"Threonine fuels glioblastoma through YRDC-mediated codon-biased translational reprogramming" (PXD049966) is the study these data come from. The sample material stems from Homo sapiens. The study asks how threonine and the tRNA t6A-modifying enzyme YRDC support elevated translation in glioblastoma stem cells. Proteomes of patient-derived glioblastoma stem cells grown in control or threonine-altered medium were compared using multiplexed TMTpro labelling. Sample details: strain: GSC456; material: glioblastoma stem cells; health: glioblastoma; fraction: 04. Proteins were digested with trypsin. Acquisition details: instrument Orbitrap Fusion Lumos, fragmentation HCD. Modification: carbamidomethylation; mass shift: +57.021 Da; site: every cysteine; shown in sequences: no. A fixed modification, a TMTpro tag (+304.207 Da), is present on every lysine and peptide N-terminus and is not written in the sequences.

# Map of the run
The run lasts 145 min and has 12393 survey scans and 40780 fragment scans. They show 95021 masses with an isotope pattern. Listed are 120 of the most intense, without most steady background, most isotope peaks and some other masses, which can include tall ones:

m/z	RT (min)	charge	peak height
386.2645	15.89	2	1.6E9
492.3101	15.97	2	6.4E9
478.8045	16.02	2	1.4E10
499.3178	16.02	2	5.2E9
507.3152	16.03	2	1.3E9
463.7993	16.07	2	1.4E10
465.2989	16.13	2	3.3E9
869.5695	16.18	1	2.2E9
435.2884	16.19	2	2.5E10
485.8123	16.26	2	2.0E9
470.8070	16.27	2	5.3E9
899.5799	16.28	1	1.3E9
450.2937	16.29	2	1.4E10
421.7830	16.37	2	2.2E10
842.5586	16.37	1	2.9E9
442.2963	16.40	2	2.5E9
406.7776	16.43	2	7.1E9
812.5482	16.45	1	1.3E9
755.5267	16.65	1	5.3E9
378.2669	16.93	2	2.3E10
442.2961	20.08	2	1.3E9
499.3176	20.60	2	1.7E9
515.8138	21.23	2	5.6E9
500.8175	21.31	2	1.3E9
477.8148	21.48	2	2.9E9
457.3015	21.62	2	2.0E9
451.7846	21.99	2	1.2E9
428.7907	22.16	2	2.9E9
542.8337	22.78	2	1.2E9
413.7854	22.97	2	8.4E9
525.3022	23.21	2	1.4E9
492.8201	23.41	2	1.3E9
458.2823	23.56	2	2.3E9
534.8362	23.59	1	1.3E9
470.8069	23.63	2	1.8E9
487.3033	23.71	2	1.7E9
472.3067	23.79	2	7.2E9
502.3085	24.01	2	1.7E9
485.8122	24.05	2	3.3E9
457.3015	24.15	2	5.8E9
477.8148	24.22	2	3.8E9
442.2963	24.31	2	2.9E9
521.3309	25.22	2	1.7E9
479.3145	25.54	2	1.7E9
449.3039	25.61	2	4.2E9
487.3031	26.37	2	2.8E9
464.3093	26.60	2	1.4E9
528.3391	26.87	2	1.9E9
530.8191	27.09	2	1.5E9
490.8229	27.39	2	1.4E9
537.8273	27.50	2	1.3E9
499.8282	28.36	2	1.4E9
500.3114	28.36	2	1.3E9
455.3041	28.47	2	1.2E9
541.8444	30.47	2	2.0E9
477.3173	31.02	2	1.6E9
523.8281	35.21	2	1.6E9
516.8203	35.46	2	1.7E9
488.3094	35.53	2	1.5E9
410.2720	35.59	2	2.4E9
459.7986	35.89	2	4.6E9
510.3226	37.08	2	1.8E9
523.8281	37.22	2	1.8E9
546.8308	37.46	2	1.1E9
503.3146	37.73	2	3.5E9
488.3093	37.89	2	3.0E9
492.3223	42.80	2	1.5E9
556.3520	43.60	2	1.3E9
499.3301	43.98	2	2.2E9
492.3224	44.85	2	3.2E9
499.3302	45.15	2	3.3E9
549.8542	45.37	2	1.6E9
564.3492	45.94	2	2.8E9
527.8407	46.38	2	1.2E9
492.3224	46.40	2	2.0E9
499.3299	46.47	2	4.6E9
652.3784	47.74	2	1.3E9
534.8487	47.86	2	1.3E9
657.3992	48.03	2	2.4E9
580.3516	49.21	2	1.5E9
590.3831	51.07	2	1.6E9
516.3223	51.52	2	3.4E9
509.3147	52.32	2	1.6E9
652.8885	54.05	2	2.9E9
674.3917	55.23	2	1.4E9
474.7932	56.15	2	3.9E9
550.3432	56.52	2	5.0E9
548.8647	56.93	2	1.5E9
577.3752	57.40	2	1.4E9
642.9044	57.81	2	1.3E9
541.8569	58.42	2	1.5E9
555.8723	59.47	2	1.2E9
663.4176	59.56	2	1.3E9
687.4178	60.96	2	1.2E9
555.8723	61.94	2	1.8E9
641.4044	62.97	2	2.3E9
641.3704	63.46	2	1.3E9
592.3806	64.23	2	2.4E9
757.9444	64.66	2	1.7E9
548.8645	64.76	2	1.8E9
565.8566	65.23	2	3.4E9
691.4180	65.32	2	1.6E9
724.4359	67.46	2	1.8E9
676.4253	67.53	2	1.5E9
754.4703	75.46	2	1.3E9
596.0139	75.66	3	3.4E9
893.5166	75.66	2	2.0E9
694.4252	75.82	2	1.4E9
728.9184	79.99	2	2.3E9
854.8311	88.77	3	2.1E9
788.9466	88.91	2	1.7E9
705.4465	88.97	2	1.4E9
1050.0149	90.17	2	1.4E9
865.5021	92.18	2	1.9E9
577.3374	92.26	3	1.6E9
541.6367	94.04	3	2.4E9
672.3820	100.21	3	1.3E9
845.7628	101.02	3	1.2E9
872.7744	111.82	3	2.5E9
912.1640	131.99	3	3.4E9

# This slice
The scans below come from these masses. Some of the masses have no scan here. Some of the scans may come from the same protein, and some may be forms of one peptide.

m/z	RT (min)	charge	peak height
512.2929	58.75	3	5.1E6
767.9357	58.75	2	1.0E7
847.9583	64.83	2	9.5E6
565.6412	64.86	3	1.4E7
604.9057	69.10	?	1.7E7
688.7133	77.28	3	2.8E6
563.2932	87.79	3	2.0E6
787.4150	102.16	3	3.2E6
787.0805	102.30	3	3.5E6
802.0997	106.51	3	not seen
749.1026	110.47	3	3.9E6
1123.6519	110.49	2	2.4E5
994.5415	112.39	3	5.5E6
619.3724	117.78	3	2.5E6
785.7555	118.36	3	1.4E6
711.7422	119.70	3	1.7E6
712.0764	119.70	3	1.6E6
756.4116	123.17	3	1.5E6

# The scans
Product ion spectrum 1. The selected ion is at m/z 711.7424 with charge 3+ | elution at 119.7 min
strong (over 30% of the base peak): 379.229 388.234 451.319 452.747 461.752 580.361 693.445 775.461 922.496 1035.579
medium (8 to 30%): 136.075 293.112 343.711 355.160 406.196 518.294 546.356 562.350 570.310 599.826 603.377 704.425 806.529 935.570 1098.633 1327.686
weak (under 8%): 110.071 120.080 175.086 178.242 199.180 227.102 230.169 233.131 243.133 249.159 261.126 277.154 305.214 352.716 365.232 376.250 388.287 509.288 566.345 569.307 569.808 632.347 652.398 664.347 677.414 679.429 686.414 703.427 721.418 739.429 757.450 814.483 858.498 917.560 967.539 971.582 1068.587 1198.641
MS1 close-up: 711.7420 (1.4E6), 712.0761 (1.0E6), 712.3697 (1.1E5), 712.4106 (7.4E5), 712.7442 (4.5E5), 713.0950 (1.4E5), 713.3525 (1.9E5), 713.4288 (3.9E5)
Leading candidate: AGLGTAM(+15.99)LYELIEK, probability 0.99
Protein: E3 ubiquitin-protein ligase RNF25 (RNF25, Q96BH1)
Peak labels: 136.075 -> imm. Y, 233.131 -> internal-M(+15.99)L-CO, 243.133 -> internal-EL, 249.159 -> internal-LY-CO, 261.126 -> internal-M(+15.99)L, 277.154 -> internal-LY, 293.112 -> internal-YE, 305.214 -> cleaved tag, 376.250 -> b1, 406.196 -> internal-LYE, 451.319 -> y1, 546.356 -> b3, 562.350 -> y2-H2O, 580.361 -> y2, 603.377 -> b4, 686.414 -> b5-H2O, 693.445 -> y3, 704.425 -> b5, 757.450 -> b6-H2O, 775.461 -> b6, 806.529 -> y4, 858.498 -> b7-CH4SO, 917.560 -> y5-H2O, 922.496 -> b7, 935.570 -> y5, 971.582 -> b8-CH4SO, 1035.579 -> b8, 1098.633 -> y6, 1198.641 -> b9, 1327.686 -> b10

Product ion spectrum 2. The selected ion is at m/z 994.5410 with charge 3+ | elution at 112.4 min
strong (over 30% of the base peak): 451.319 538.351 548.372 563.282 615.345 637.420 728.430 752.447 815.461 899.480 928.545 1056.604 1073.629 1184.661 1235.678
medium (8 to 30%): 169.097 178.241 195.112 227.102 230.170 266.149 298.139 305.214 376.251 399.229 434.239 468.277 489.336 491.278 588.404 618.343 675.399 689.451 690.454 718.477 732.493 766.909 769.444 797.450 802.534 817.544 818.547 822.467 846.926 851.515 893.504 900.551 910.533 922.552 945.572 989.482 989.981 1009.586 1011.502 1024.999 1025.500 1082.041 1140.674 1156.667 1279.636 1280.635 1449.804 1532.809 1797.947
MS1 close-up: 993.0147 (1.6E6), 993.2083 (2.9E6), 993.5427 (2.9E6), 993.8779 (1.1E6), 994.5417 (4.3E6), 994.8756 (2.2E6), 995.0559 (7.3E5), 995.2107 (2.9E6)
Leading candidate: YFISLQQPPAPAEPESAVDVSK, probability 0.99
Protein: E3 ubiquitin-protein ligase RNF25 (RNF25, Q96BH1)
Peak labels: 169.097 -> internal-PA, 195.112 -> internal-PP, 227.102 -> internal-EP, 266.149 -> internal-PPA, 298.139 -> internal-PAE, 305.214 -> cleaved tag, 434.239 -> internal-PPAPA, 451.319 -> y1, 468.277 -> b1, 538.351 -> y2, 563.282 -> internal-PPAPAE, 615.345 -> b2, 618.343 -> y9^2, 637.420 -> y3, 728.430 -> b3, 752.447 -> y4, 766.909 -> y12^2, 797.450 -> b4-H2O, 815.461 -> b4, 851.515 -> y5, 899.480 -> y15^2, 900.551 -> a5, 910.533 -> b5-H2O, 922.552 -> y6, 928.545 -> b5, 1009.586 -> y7, 1056.604 -> b6, 1156.667 -> a7, 1184.661 -> b7, 1235.678 -> y9, 1449.804 -> b10, 1532.809 -> y12, 1797.947 -> y15

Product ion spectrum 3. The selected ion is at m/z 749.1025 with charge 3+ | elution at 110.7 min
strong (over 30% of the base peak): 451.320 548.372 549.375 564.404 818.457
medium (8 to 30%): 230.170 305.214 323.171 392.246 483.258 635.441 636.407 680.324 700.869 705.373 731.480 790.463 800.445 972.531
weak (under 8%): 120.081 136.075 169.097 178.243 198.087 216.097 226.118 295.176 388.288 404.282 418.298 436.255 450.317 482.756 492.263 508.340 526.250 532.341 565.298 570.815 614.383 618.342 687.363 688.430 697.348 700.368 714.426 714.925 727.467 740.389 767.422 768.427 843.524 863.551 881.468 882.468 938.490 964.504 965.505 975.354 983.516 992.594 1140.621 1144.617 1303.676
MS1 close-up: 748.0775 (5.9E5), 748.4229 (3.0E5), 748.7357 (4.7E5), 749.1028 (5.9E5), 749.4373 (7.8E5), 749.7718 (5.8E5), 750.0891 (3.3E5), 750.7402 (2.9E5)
Leading candidate: SPESLPGPALEDIAIK, probability 0.99
Protein: Microtubule-associated protein 1A (MAP1A, P78559)
Peak labels: 226.118 -> internal-GPA, 305.214 -> cleaved tag, 323.171 -> internal-PGPA, 392.246 -> b1, 436.255 -> internal-PGPAL, 451.320 -> y1, 526.250 -> internal-PALED, 564.404 -> y2, 565.298 -> internal-PGPALE, 618.342 -> b3, 635.441 -> y3, 687.363 -> b4-H2O, 705.373 -> b4, 714.426 -> y11^2, 714.925 -> y11^2 isotope, 790.463 -> a5, 800.445 -> b5-H2O, 818.457 -> b5, 863.551 -> y5, 972.531 -> b7, 992.594 -> y6, 1140.621 -> b9

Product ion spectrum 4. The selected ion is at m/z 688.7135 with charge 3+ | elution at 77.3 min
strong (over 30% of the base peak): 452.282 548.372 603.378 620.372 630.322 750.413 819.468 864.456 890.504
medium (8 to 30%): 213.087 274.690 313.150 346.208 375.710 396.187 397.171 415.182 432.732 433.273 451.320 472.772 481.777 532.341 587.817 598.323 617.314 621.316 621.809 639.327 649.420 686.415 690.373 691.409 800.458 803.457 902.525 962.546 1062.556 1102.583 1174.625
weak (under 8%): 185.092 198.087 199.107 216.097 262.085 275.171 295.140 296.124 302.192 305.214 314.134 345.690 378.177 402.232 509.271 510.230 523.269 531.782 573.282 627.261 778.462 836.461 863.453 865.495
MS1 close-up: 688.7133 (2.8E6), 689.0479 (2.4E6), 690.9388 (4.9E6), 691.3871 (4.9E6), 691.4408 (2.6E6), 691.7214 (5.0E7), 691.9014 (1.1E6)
Leading candidate: FPAAQAPDPSETPK, probability 0.99
Protein: Actin-binding LIM protein 1 (ABLIM1, O14639)
Peak labels: 274.690 -> y2^2, 296.124 -> internal-PSE-H2O, 305.214 -> cleaved tag, 314.134 -> internal-PSE, 397.171 -> internal-PDPS, 415.182 -> internal-PSET, 451.320 -> y1, 452.282 -> b1, 472.772 -> y6-H2O^2, 481.777 -> y6^2, 548.372 -> y2, 587.817 -> y8^2, 620.372 -> b3, 627.261 -> internal-PDPSET, 649.420 -> y3, 691.409 -> b4, 778.462 -> y4, 819.468 -> b5, 865.495 -> y5, 890.504 -> b6, 962.546 -> y6, 1102.583 -> b8, 1174.625 -> y8

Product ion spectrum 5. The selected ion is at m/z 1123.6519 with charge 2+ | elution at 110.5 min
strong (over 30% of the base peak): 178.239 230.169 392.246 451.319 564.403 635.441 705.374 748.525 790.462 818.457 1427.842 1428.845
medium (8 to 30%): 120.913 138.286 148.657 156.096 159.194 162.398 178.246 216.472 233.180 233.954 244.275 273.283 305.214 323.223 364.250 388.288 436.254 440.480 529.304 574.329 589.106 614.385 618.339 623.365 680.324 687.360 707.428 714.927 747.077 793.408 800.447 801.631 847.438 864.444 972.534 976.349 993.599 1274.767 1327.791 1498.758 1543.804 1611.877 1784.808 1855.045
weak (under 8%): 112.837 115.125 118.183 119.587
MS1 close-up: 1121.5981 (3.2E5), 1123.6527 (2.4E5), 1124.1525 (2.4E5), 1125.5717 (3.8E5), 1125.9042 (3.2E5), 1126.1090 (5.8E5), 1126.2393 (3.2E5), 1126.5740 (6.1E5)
Leading candidate: SPESLPGPALEDIAIK picked at isotope +1, probability 0.99
Protein: Microtubule-associated protein 1A (MAP1A, P78559)
Peak labels: 305.214 -> cleaved tag, 364.250 -> a1, 392.246 -> b1, 436.254 -> internal-PGPAL, 451.319 -> y1, 564.403 -> y2, 618.339 -> b3, 635.441 -> y3, 687.360 -> b4-H2O, 705.374 -> b4, 748.525 -> y4, 790.462 -> a5, 800.447 -> b5-H2O, 818.457 -> b5, 972.534 -> b7, 1427.842 -> y11, 1428.845 -> y11 isotope

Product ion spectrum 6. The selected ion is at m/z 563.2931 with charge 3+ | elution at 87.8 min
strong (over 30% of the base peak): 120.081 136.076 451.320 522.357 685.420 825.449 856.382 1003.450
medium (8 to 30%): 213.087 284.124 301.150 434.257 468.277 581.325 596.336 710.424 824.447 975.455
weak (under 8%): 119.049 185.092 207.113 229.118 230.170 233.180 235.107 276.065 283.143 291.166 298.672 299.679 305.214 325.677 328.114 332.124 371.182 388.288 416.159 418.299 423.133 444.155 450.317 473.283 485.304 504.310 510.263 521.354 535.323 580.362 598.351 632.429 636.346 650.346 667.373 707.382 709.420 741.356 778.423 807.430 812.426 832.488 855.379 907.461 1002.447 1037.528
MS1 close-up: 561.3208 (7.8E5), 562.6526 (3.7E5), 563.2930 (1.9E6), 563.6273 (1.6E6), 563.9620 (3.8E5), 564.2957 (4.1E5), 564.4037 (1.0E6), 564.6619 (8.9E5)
Leading candidate: EFCDFYAK, probability 0.99
Protein: Isoform 2 of LIM and senescent cell antigen-like-containing domain protein 3 (LIMS3, P0CW19-2) (or a close relative)
Peak labels: 120.081 -> imm. F, 136.076 -> imm. Y, 207.113 -> internal-YA-CO, 235.107 -> internal-YA, 276.065 -> internal-CD, 305.214 -> cleaved tag, 423.133 -> internal-FCD, 434.257 -> b1, 451.320 -> y1, 522.357 -> y2, 581.325 -> b2, 685.420 -> y3, 741.356 -> b3, 832.488 -> y4, 856.382 -> b4, 975.455 -> a5, 1003.450 -> b5

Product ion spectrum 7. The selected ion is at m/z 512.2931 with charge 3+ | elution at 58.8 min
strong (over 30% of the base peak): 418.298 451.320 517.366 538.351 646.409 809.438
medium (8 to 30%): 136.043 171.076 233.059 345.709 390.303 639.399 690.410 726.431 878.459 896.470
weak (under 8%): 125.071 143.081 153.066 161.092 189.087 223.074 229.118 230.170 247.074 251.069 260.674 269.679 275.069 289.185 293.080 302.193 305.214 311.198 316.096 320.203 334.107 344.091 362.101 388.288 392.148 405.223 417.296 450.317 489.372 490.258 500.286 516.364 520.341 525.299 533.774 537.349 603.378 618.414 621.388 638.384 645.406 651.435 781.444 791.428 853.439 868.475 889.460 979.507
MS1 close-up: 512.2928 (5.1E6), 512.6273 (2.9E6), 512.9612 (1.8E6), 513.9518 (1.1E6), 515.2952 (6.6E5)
Leading candidate: IVEM(+31.99)STSK, probability 0.90
Protein: Eukaryotic translation initiation factor 5A-1 (EIF5A, P63241) (or a close relative)
Peak labels: 161.092 -> internal-ST-CO, 171.076 -> internal-ST-H2O, 189.087 -> internal-ST, 223.074 -> internal-M(+31.99)S-CO, 229.118 -> internal-VE, 233.059 -> internal-M(+31.99)S-H2O, 251.069 -> internal-M(+31.99)S, 260.674 -> y2-H2O^2, 269.679 -> y2^2, 275.069 -> internal-EM(+31.99)-H2O, 293.080 -> internal-EM(+31.99), 305.214 -> cleaved tag, 311.198 -> y3-H2O^2, 320.203 -> y3^2, 390.303 -> a1, 392.148 -> internal-VEM(+31.99), 418.298 -> b1, 451.320 -> y1, 489.372 -> a2, 517.366 -> b2, 520.341 -> y2-H2O, 538.351 -> y2, 618.414 -> a3, 621.388 -> y3-H2O, 639.399 -> y3, 646.409 -> b3, 726.431 -> y4, 781.444 -> a4, 791.428 -> b4-H2O, 809.438 -> b4, 868.475 -> a5, 878.459 -> b5-H2O, 889.460 -> y5, 896.470 -> b5, 979.507 -> b6-H2O

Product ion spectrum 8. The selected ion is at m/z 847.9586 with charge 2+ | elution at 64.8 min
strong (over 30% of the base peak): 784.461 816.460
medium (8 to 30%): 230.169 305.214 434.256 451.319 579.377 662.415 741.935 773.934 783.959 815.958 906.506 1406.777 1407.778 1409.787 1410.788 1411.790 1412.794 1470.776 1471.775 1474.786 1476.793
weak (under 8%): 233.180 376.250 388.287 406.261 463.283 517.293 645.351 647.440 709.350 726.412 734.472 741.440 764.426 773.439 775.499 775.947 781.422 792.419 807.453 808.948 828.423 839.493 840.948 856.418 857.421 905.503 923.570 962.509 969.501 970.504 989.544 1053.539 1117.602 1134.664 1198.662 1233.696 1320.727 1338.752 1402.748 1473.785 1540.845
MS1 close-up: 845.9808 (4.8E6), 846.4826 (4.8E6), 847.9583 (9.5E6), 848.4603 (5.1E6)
Leading candidate: EM(+15.99)QFLM(+15.99)QK, probability 0.90
Protein: Microtubule-associated protein 1A (MAP1A, P78559)
Peak labels: 305.214 -> cleaved tag, 406.261 -> a1, 434.256 -> b1, 451.319 -> y1, 517.293 -> b2-CH4SO, 579.377 -> y2, 645.351 -> b3-CH4SO, 662.415 -> y3-CH4SO, 709.350 -> b3, 726.412 -> y3, 775.499 -> y4-CH4SO, 792.419 -> b4-CH4SO, 815.958 -> prec-CH4SO^2, 828.423 -> a4, 839.493 -> y4, 856.418 -> b4, 857.421 -> b4 isotope, 905.503 -> b5-CH4SO, 969.501 -> b5

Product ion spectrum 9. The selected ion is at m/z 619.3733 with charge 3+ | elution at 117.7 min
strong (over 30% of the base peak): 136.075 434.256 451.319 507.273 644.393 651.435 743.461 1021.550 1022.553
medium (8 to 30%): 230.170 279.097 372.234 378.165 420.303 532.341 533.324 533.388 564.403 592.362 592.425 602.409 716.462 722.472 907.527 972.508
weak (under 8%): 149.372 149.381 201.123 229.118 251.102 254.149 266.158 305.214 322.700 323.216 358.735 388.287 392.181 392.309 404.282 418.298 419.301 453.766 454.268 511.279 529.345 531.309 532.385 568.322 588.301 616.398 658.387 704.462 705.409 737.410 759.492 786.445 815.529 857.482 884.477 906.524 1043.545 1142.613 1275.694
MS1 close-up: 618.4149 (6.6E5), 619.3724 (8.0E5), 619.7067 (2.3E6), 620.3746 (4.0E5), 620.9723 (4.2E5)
Leading candidate: EPLVYDLASLK, probability 0.99
Protein: E3 ubiquitin-protein ligase RNF25 (RNF25, Q96BH1)
Peak labels: 136.075 -> imm. Y, 201.123 -> internal-SL, 229.118 -> internal-DL, 251.102 -> internal-YD-CO, 279.097 -> internal-YD, 305.214 -> cleaved tag, 378.165 -> internal-VYD, 392.181 -> internal-YDL, 434.256 -> b1, 451.319 -> y1, 531.309 -> b2, 564.403 -> y2, 588.301 -> internal-PLVYD, 616.398 -> a3, 644.393 -> b3, 651.435 -> y3, 704.462 -> y4-H2O, 722.472 -> y4, 743.461 -> b4, 906.524 -> b5, 1021.550 -> b6

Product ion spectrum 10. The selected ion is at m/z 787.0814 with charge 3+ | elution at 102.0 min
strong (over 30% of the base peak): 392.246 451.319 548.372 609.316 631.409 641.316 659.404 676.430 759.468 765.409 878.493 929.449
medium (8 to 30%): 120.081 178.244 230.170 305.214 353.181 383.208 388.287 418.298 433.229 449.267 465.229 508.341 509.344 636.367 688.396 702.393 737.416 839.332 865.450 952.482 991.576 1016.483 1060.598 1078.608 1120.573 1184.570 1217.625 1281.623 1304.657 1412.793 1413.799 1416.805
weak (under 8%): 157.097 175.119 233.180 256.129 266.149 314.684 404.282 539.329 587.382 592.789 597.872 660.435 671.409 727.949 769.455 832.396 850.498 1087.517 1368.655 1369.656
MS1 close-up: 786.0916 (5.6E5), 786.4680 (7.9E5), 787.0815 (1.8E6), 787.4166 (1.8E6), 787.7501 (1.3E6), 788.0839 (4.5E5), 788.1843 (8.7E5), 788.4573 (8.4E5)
Leading candidate: SPFEIISPPASPPEM(+15.99)VGQR, probability 0.99
Protein: Microtubule-associated protein 1A (MAP1A, P78559)
Peak labels: 120.081 -> imm. F, 175.119 -> y1, 256.129 -> internal-PAS, 266.149 -> internal-PPA, 305.214 -> cleaved tag, 353.181 -> internal-SPPA, 392.246 -> b1, 433.229 -> y8-CH4SO^2, 465.229 -> y8^2, 592.789 -> y11^2, 609.316 -> y12-CH4SO^2, 636.367 -> b3, 641.316 -> y12^2, 737.416 -> a4, 765.409 -> b4, 832.396 -> y7, 850.498 -> a5, 865.450 -> y8-CH4SO, 878.493 -> b5, 929.449 -> y8, 952.482 -> y9-CH4SO, 991.576 -> b6, 1016.483 -> y9, 1060.598 -> b7-H2O, 1078.608 -> b7, 1087.517 -> y10, 1120.573 -> y11-CH4SO, 1184.570 -> y11, 1217.625 -> y12-CH4SO, 1281.623 -> y12, 1304.657 -> y13-CH4SO, 1368.655 -> y13, 1369.656 -> y13 isotope

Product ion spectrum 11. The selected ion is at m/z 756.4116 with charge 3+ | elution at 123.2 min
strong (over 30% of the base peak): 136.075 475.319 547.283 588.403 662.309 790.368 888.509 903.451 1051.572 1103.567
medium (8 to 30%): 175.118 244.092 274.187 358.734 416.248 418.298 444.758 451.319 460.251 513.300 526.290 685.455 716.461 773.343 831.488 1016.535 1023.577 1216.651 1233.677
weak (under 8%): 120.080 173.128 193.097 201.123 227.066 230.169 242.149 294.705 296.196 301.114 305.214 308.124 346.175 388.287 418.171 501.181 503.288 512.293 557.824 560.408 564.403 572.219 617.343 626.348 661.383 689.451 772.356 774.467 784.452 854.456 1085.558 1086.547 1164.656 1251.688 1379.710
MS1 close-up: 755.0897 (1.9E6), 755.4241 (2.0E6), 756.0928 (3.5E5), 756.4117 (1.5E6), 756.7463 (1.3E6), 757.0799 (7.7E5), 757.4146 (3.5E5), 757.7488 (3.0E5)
Leading candidate: IGIQDGYLSLLQDSGEVR, probability 0.99
Protein: Eukaryotic translation initiation factor 5A-1 (EIF5A, P63241)
Peak labels: 136.075 -> imm. Y, 173.128 -> internal-LS-CO, 175.118 -> y1, 201.123 -> internal-LS, 242.149 -> internal-IQ, 244.092 -> internal-QD, 274.187 -> y2, 301.114 -> internal-QDG, 305.214 -> cleaved tag, 418.298 -> b1, 460.251 -> y4, 475.319 -> b2, 547.283 -> y5, 560.408 -> a3, 588.403 -> b3, 662.309 -> y6, 716.461 -> b4, 772.356 -> y7-H2O, 773.343 -> y7-NH3, 790.368 -> y7, 831.488 -> b5, 888.509 -> b6, 903.451 -> y8, 1016.535 -> y9, 1023.577 -> a7, 1051.572 -> b7, 1085.558 -> y10-H2O, 1086.547 -> y10-NH3, 1103.567 -> y10, 1164.656 -> b8, 1216.651 -> y11, 1233.677 -> b9-H2O, 1251.688 -> b9, 1379.710 -> y12

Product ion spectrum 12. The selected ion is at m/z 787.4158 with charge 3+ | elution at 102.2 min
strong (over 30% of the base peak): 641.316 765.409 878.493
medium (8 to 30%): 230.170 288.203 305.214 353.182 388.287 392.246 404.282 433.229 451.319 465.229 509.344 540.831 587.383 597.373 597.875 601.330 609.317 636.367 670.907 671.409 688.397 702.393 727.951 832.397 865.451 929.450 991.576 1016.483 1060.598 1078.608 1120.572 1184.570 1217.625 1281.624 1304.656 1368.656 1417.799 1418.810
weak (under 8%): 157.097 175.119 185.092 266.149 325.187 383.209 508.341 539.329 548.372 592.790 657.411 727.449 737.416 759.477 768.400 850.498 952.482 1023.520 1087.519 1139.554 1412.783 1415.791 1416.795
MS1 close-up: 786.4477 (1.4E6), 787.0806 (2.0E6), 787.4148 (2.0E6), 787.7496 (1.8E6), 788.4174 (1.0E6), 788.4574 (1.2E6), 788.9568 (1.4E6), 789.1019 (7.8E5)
Leading candidate: SPFEIISPPASPPEM(+15.99)VGQR picked at isotope +1, probability 0.98
Protein: Microtubule-associated protein 1A (MAP1A, P78559)
Peak labels: 157.097 -> internal-VG, 175.119 -> y1, 185.092 -> internal-SP, 266.149 -> internal-PPA, 305.214 -> cleaved tag, 353.182 -> internal-SPPA, 392.246 -> b1, 433.229 -> y8-CH4SO^2, 465.229 -> y8^2, 592.790 -> y11^2, 609.317 -> y12-CH4SO^2, 636.367 -> b3, 641.316 -> y12^2, 737.416 -> a4, 765.409 -> b4, 768.400 -> y7-CH4SO, 832.397 -> y7, 850.498 -> a5, 865.451 -> y8-CH4SO, 878.493 -> b5, 929.450 -> y8, 952.482 -> y9-CH4SO, 991.576 -> b6, 1016.483 -> y9, 1023.520 -> y10-CH4SO, 1060.598 -> b7-H2O, 1078.608 -> b7, 1087.519 -> y10, 1120.572 -> y11-CH4SO, 1184.570 -> y11, 1217.625 -> y12-CH4SO, 1281.624 -> y12, 1304.656 -> y13-CH4SO, 1368.656 -> y13, 1412.783 -> b11-H2O

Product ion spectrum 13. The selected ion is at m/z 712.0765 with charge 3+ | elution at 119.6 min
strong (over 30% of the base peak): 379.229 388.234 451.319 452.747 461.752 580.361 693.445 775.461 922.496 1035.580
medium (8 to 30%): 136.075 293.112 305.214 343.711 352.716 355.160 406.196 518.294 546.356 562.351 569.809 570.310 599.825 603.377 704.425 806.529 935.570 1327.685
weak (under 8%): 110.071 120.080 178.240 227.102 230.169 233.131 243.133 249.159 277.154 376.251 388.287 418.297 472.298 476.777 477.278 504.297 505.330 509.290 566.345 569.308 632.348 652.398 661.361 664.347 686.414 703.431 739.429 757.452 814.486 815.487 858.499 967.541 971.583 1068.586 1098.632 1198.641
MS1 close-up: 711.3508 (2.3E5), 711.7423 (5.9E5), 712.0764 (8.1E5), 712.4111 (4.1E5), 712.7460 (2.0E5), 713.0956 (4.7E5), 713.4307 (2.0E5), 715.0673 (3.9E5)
Leading candidate: AGLGTAM(+15.99)LYELIEK picked at isotope +1, probability 0.99
Protein: E3 ubiquitin-protein ligase RNF25 (RNF25, Q96BH1)
Peak labels: 136.075 -> imm. Y, 243.133 -> internal-EL, 249.159 -> internal-LY-CO, 277.154 -> internal-LY, 293.112 -> internal-YE, 305.214 -> cleaved tag, 376.251 -> b1, 406.196 -> internal-LYE, 451.319 -> y1, 546.356 -> b3, 562.351 -> y2-H2O, 580.361 -> y2, 603.377 -> b4, 686.414 -> b5-H2O, 693.445 -> y3, 704.425 -> b5, 757.452 -> b6-H2O, 775.461 -> b6, 806.529 -> y4, 858.499 -> b7-CH4SO, 922.496 -> b7, 935.570 -> y5, 971.583 -> b8-CH4SO, 1035.580 -> b8, 1098.632 -> y6, 1198.641 -> b9, 1327.685 -> b10

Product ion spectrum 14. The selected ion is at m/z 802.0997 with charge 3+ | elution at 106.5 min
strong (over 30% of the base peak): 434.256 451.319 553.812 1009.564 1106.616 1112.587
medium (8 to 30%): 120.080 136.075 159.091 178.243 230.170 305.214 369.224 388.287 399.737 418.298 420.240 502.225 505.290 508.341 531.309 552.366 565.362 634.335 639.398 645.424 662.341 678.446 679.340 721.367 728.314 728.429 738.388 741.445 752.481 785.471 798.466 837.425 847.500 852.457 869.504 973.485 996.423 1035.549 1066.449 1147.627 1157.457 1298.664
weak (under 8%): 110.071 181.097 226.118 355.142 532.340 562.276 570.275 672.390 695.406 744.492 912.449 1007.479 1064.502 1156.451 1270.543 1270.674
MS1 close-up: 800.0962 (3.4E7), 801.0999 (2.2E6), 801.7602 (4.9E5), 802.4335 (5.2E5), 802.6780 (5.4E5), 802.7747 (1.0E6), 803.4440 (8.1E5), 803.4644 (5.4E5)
Leading candidate: EPPLGAAGDWPPCLSTK, probability 0.99
Protein: Microtubule-associated protein 1A (MAP1A, P78559)
Peak labels: 159.091 -> imm. W, 305.214 -> cleaved tag, 355.142 -> internal-PPC, 434.256 -> b1, 451.319 -> y1, 505.290 -> y6^2, 531.309 -> b2, 552.366 -> y2, 553.812 -> y7^2, 639.398 -> y3, 741.445 -> b4, 752.481 -> y4, 798.466 -> b5, 869.504 -> b6, 1009.564 -> y6, 1106.616 -> y7, 1112.587 -> b9, 1270.674 -> a10, 1298.664 -> b10

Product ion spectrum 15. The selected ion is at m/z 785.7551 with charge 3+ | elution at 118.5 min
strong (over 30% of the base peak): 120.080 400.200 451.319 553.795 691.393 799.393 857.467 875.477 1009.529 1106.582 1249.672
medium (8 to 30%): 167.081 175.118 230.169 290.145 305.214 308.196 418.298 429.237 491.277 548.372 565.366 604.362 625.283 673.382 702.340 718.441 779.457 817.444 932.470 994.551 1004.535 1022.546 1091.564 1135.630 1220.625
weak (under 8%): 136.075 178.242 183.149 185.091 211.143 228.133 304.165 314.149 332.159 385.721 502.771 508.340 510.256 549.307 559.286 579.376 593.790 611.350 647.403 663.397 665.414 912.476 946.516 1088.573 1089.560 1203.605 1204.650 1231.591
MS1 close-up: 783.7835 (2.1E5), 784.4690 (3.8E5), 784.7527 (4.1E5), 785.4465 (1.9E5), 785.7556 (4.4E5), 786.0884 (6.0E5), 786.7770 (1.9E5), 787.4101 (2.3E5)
Leading candidate: GELSPSFLNPPLPPSIDDR, probability 0.99
Protein: Microtubule-associated protein 1A (MAP1A, P78559)
Peak labels: 120.080 -> imm. F, 167.081 -> internal-SP-H2O, 175.118 -> y1, 183.149 -> internal-PL-CO, 185.091 -> internal-SP, 211.143 -> internal-PL, 228.133 -> internal-LN, 290.145 -> y2, 305.214 -> cleaved tag, 308.196 -> internal-PPL, 314.149 -> internal-PSF-H2O, 332.159 -> internal-PSF, 400.200 -> y7^2, 491.277 -> b2, 510.256 -> internal-PPSID, 553.795 -> y10^2, 559.286 -> internal-PSFLN, 604.362 -> b3, 625.283 -> internal-PPSIDD, 663.397 -> a4, 673.382 -> b4-H2O, 691.393 -> b4, 702.340 -> y6, 799.393 -> y7, 857.467 -> b6-H2O, 875.477 -> b6, 912.476 -> y8, 994.551 -> a7, 1004.535 -> b7-H2O, 1009.529 -> y9, 1022.546 -> b7, 1088.573 -> y10-H2O, 1089.560 -> y10-NH3, 1106.582 -> y10, 1135.630 -> b8, 1203.605 -> y11-NH3, 1220.625 -> y11, 1249.672 -> b9

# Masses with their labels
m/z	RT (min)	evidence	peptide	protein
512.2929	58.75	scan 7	IVEM(+31.99)STSK	EIF5A (or a close relative)
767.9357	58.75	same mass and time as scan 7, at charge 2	IVEM(+31.99)STSK	EIF5A (or a close relative)
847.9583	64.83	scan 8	EM(+15.99)QFLM(+15.99)QK	MAP1A
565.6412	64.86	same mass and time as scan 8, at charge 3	EM(+15.99)QFLM(+15.99)QK	MAP1A
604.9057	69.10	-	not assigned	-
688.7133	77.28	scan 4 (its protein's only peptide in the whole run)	FPAAQAPDPSETPK	ABLIM1 (rests on one peptide)
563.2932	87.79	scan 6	EFCDFYAK	LIMS3 (or a close relative)
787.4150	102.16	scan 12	SPFEIISPPASPPEM(+15.99)VGQR picked at isotope +1	MAP1A
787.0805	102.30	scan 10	SPFEIISPPASPPEM(+15.99)VGQR	MAP1A
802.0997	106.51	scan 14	EPPLGAAGDWPPCLSTK	MAP1A
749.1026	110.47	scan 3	SPESLPGPALEDIAIK	MAP1A
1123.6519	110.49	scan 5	SPESLPGPALEDIAIK picked at isotope +1	MAP1A
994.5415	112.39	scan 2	YFISLQQPPAPAEPESAVDVSK	RNF25
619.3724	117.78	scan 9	EPLVYDLASLK	RNF25
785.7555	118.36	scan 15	GELSPSFLNPPLPPSIDDR	MAP1A
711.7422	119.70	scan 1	AGLGTAM(+15.99)LYELIEK	RNF25
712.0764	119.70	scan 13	AGLGTAM(+15.99)LYELIEK picked at isotope +1	RNF25
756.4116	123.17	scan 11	IGIQDGYLSLLQDSGEVR	EIF5A

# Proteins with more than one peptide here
- Scans 1, 2, 9 and 13: 3 peptides of E3 ubiquitin-protein ligase RNF25 (RNF25, Q96BH1). These scans cover residues 107-120, 203-213 and 261-282 of its 459 residues.
- Scans 3, 5, 8, 10, 12, 14 and 15: 5 peptides of Microtubule-associated protein 1A (MAP1A, P78559). These scans cover residues 211-218, 1326-1341, 1791-1809, 1987-2003 and 2446-2464 of its 2803 residues.
- Scans 7 and 11: 2 peptides of Eukaryotic translation initiation factor 5A-1 (EIF5A, P63241). These scans cover residues 40-47 and 92-109 of its 154 residues. 1 of the peptides could also come from a close relative.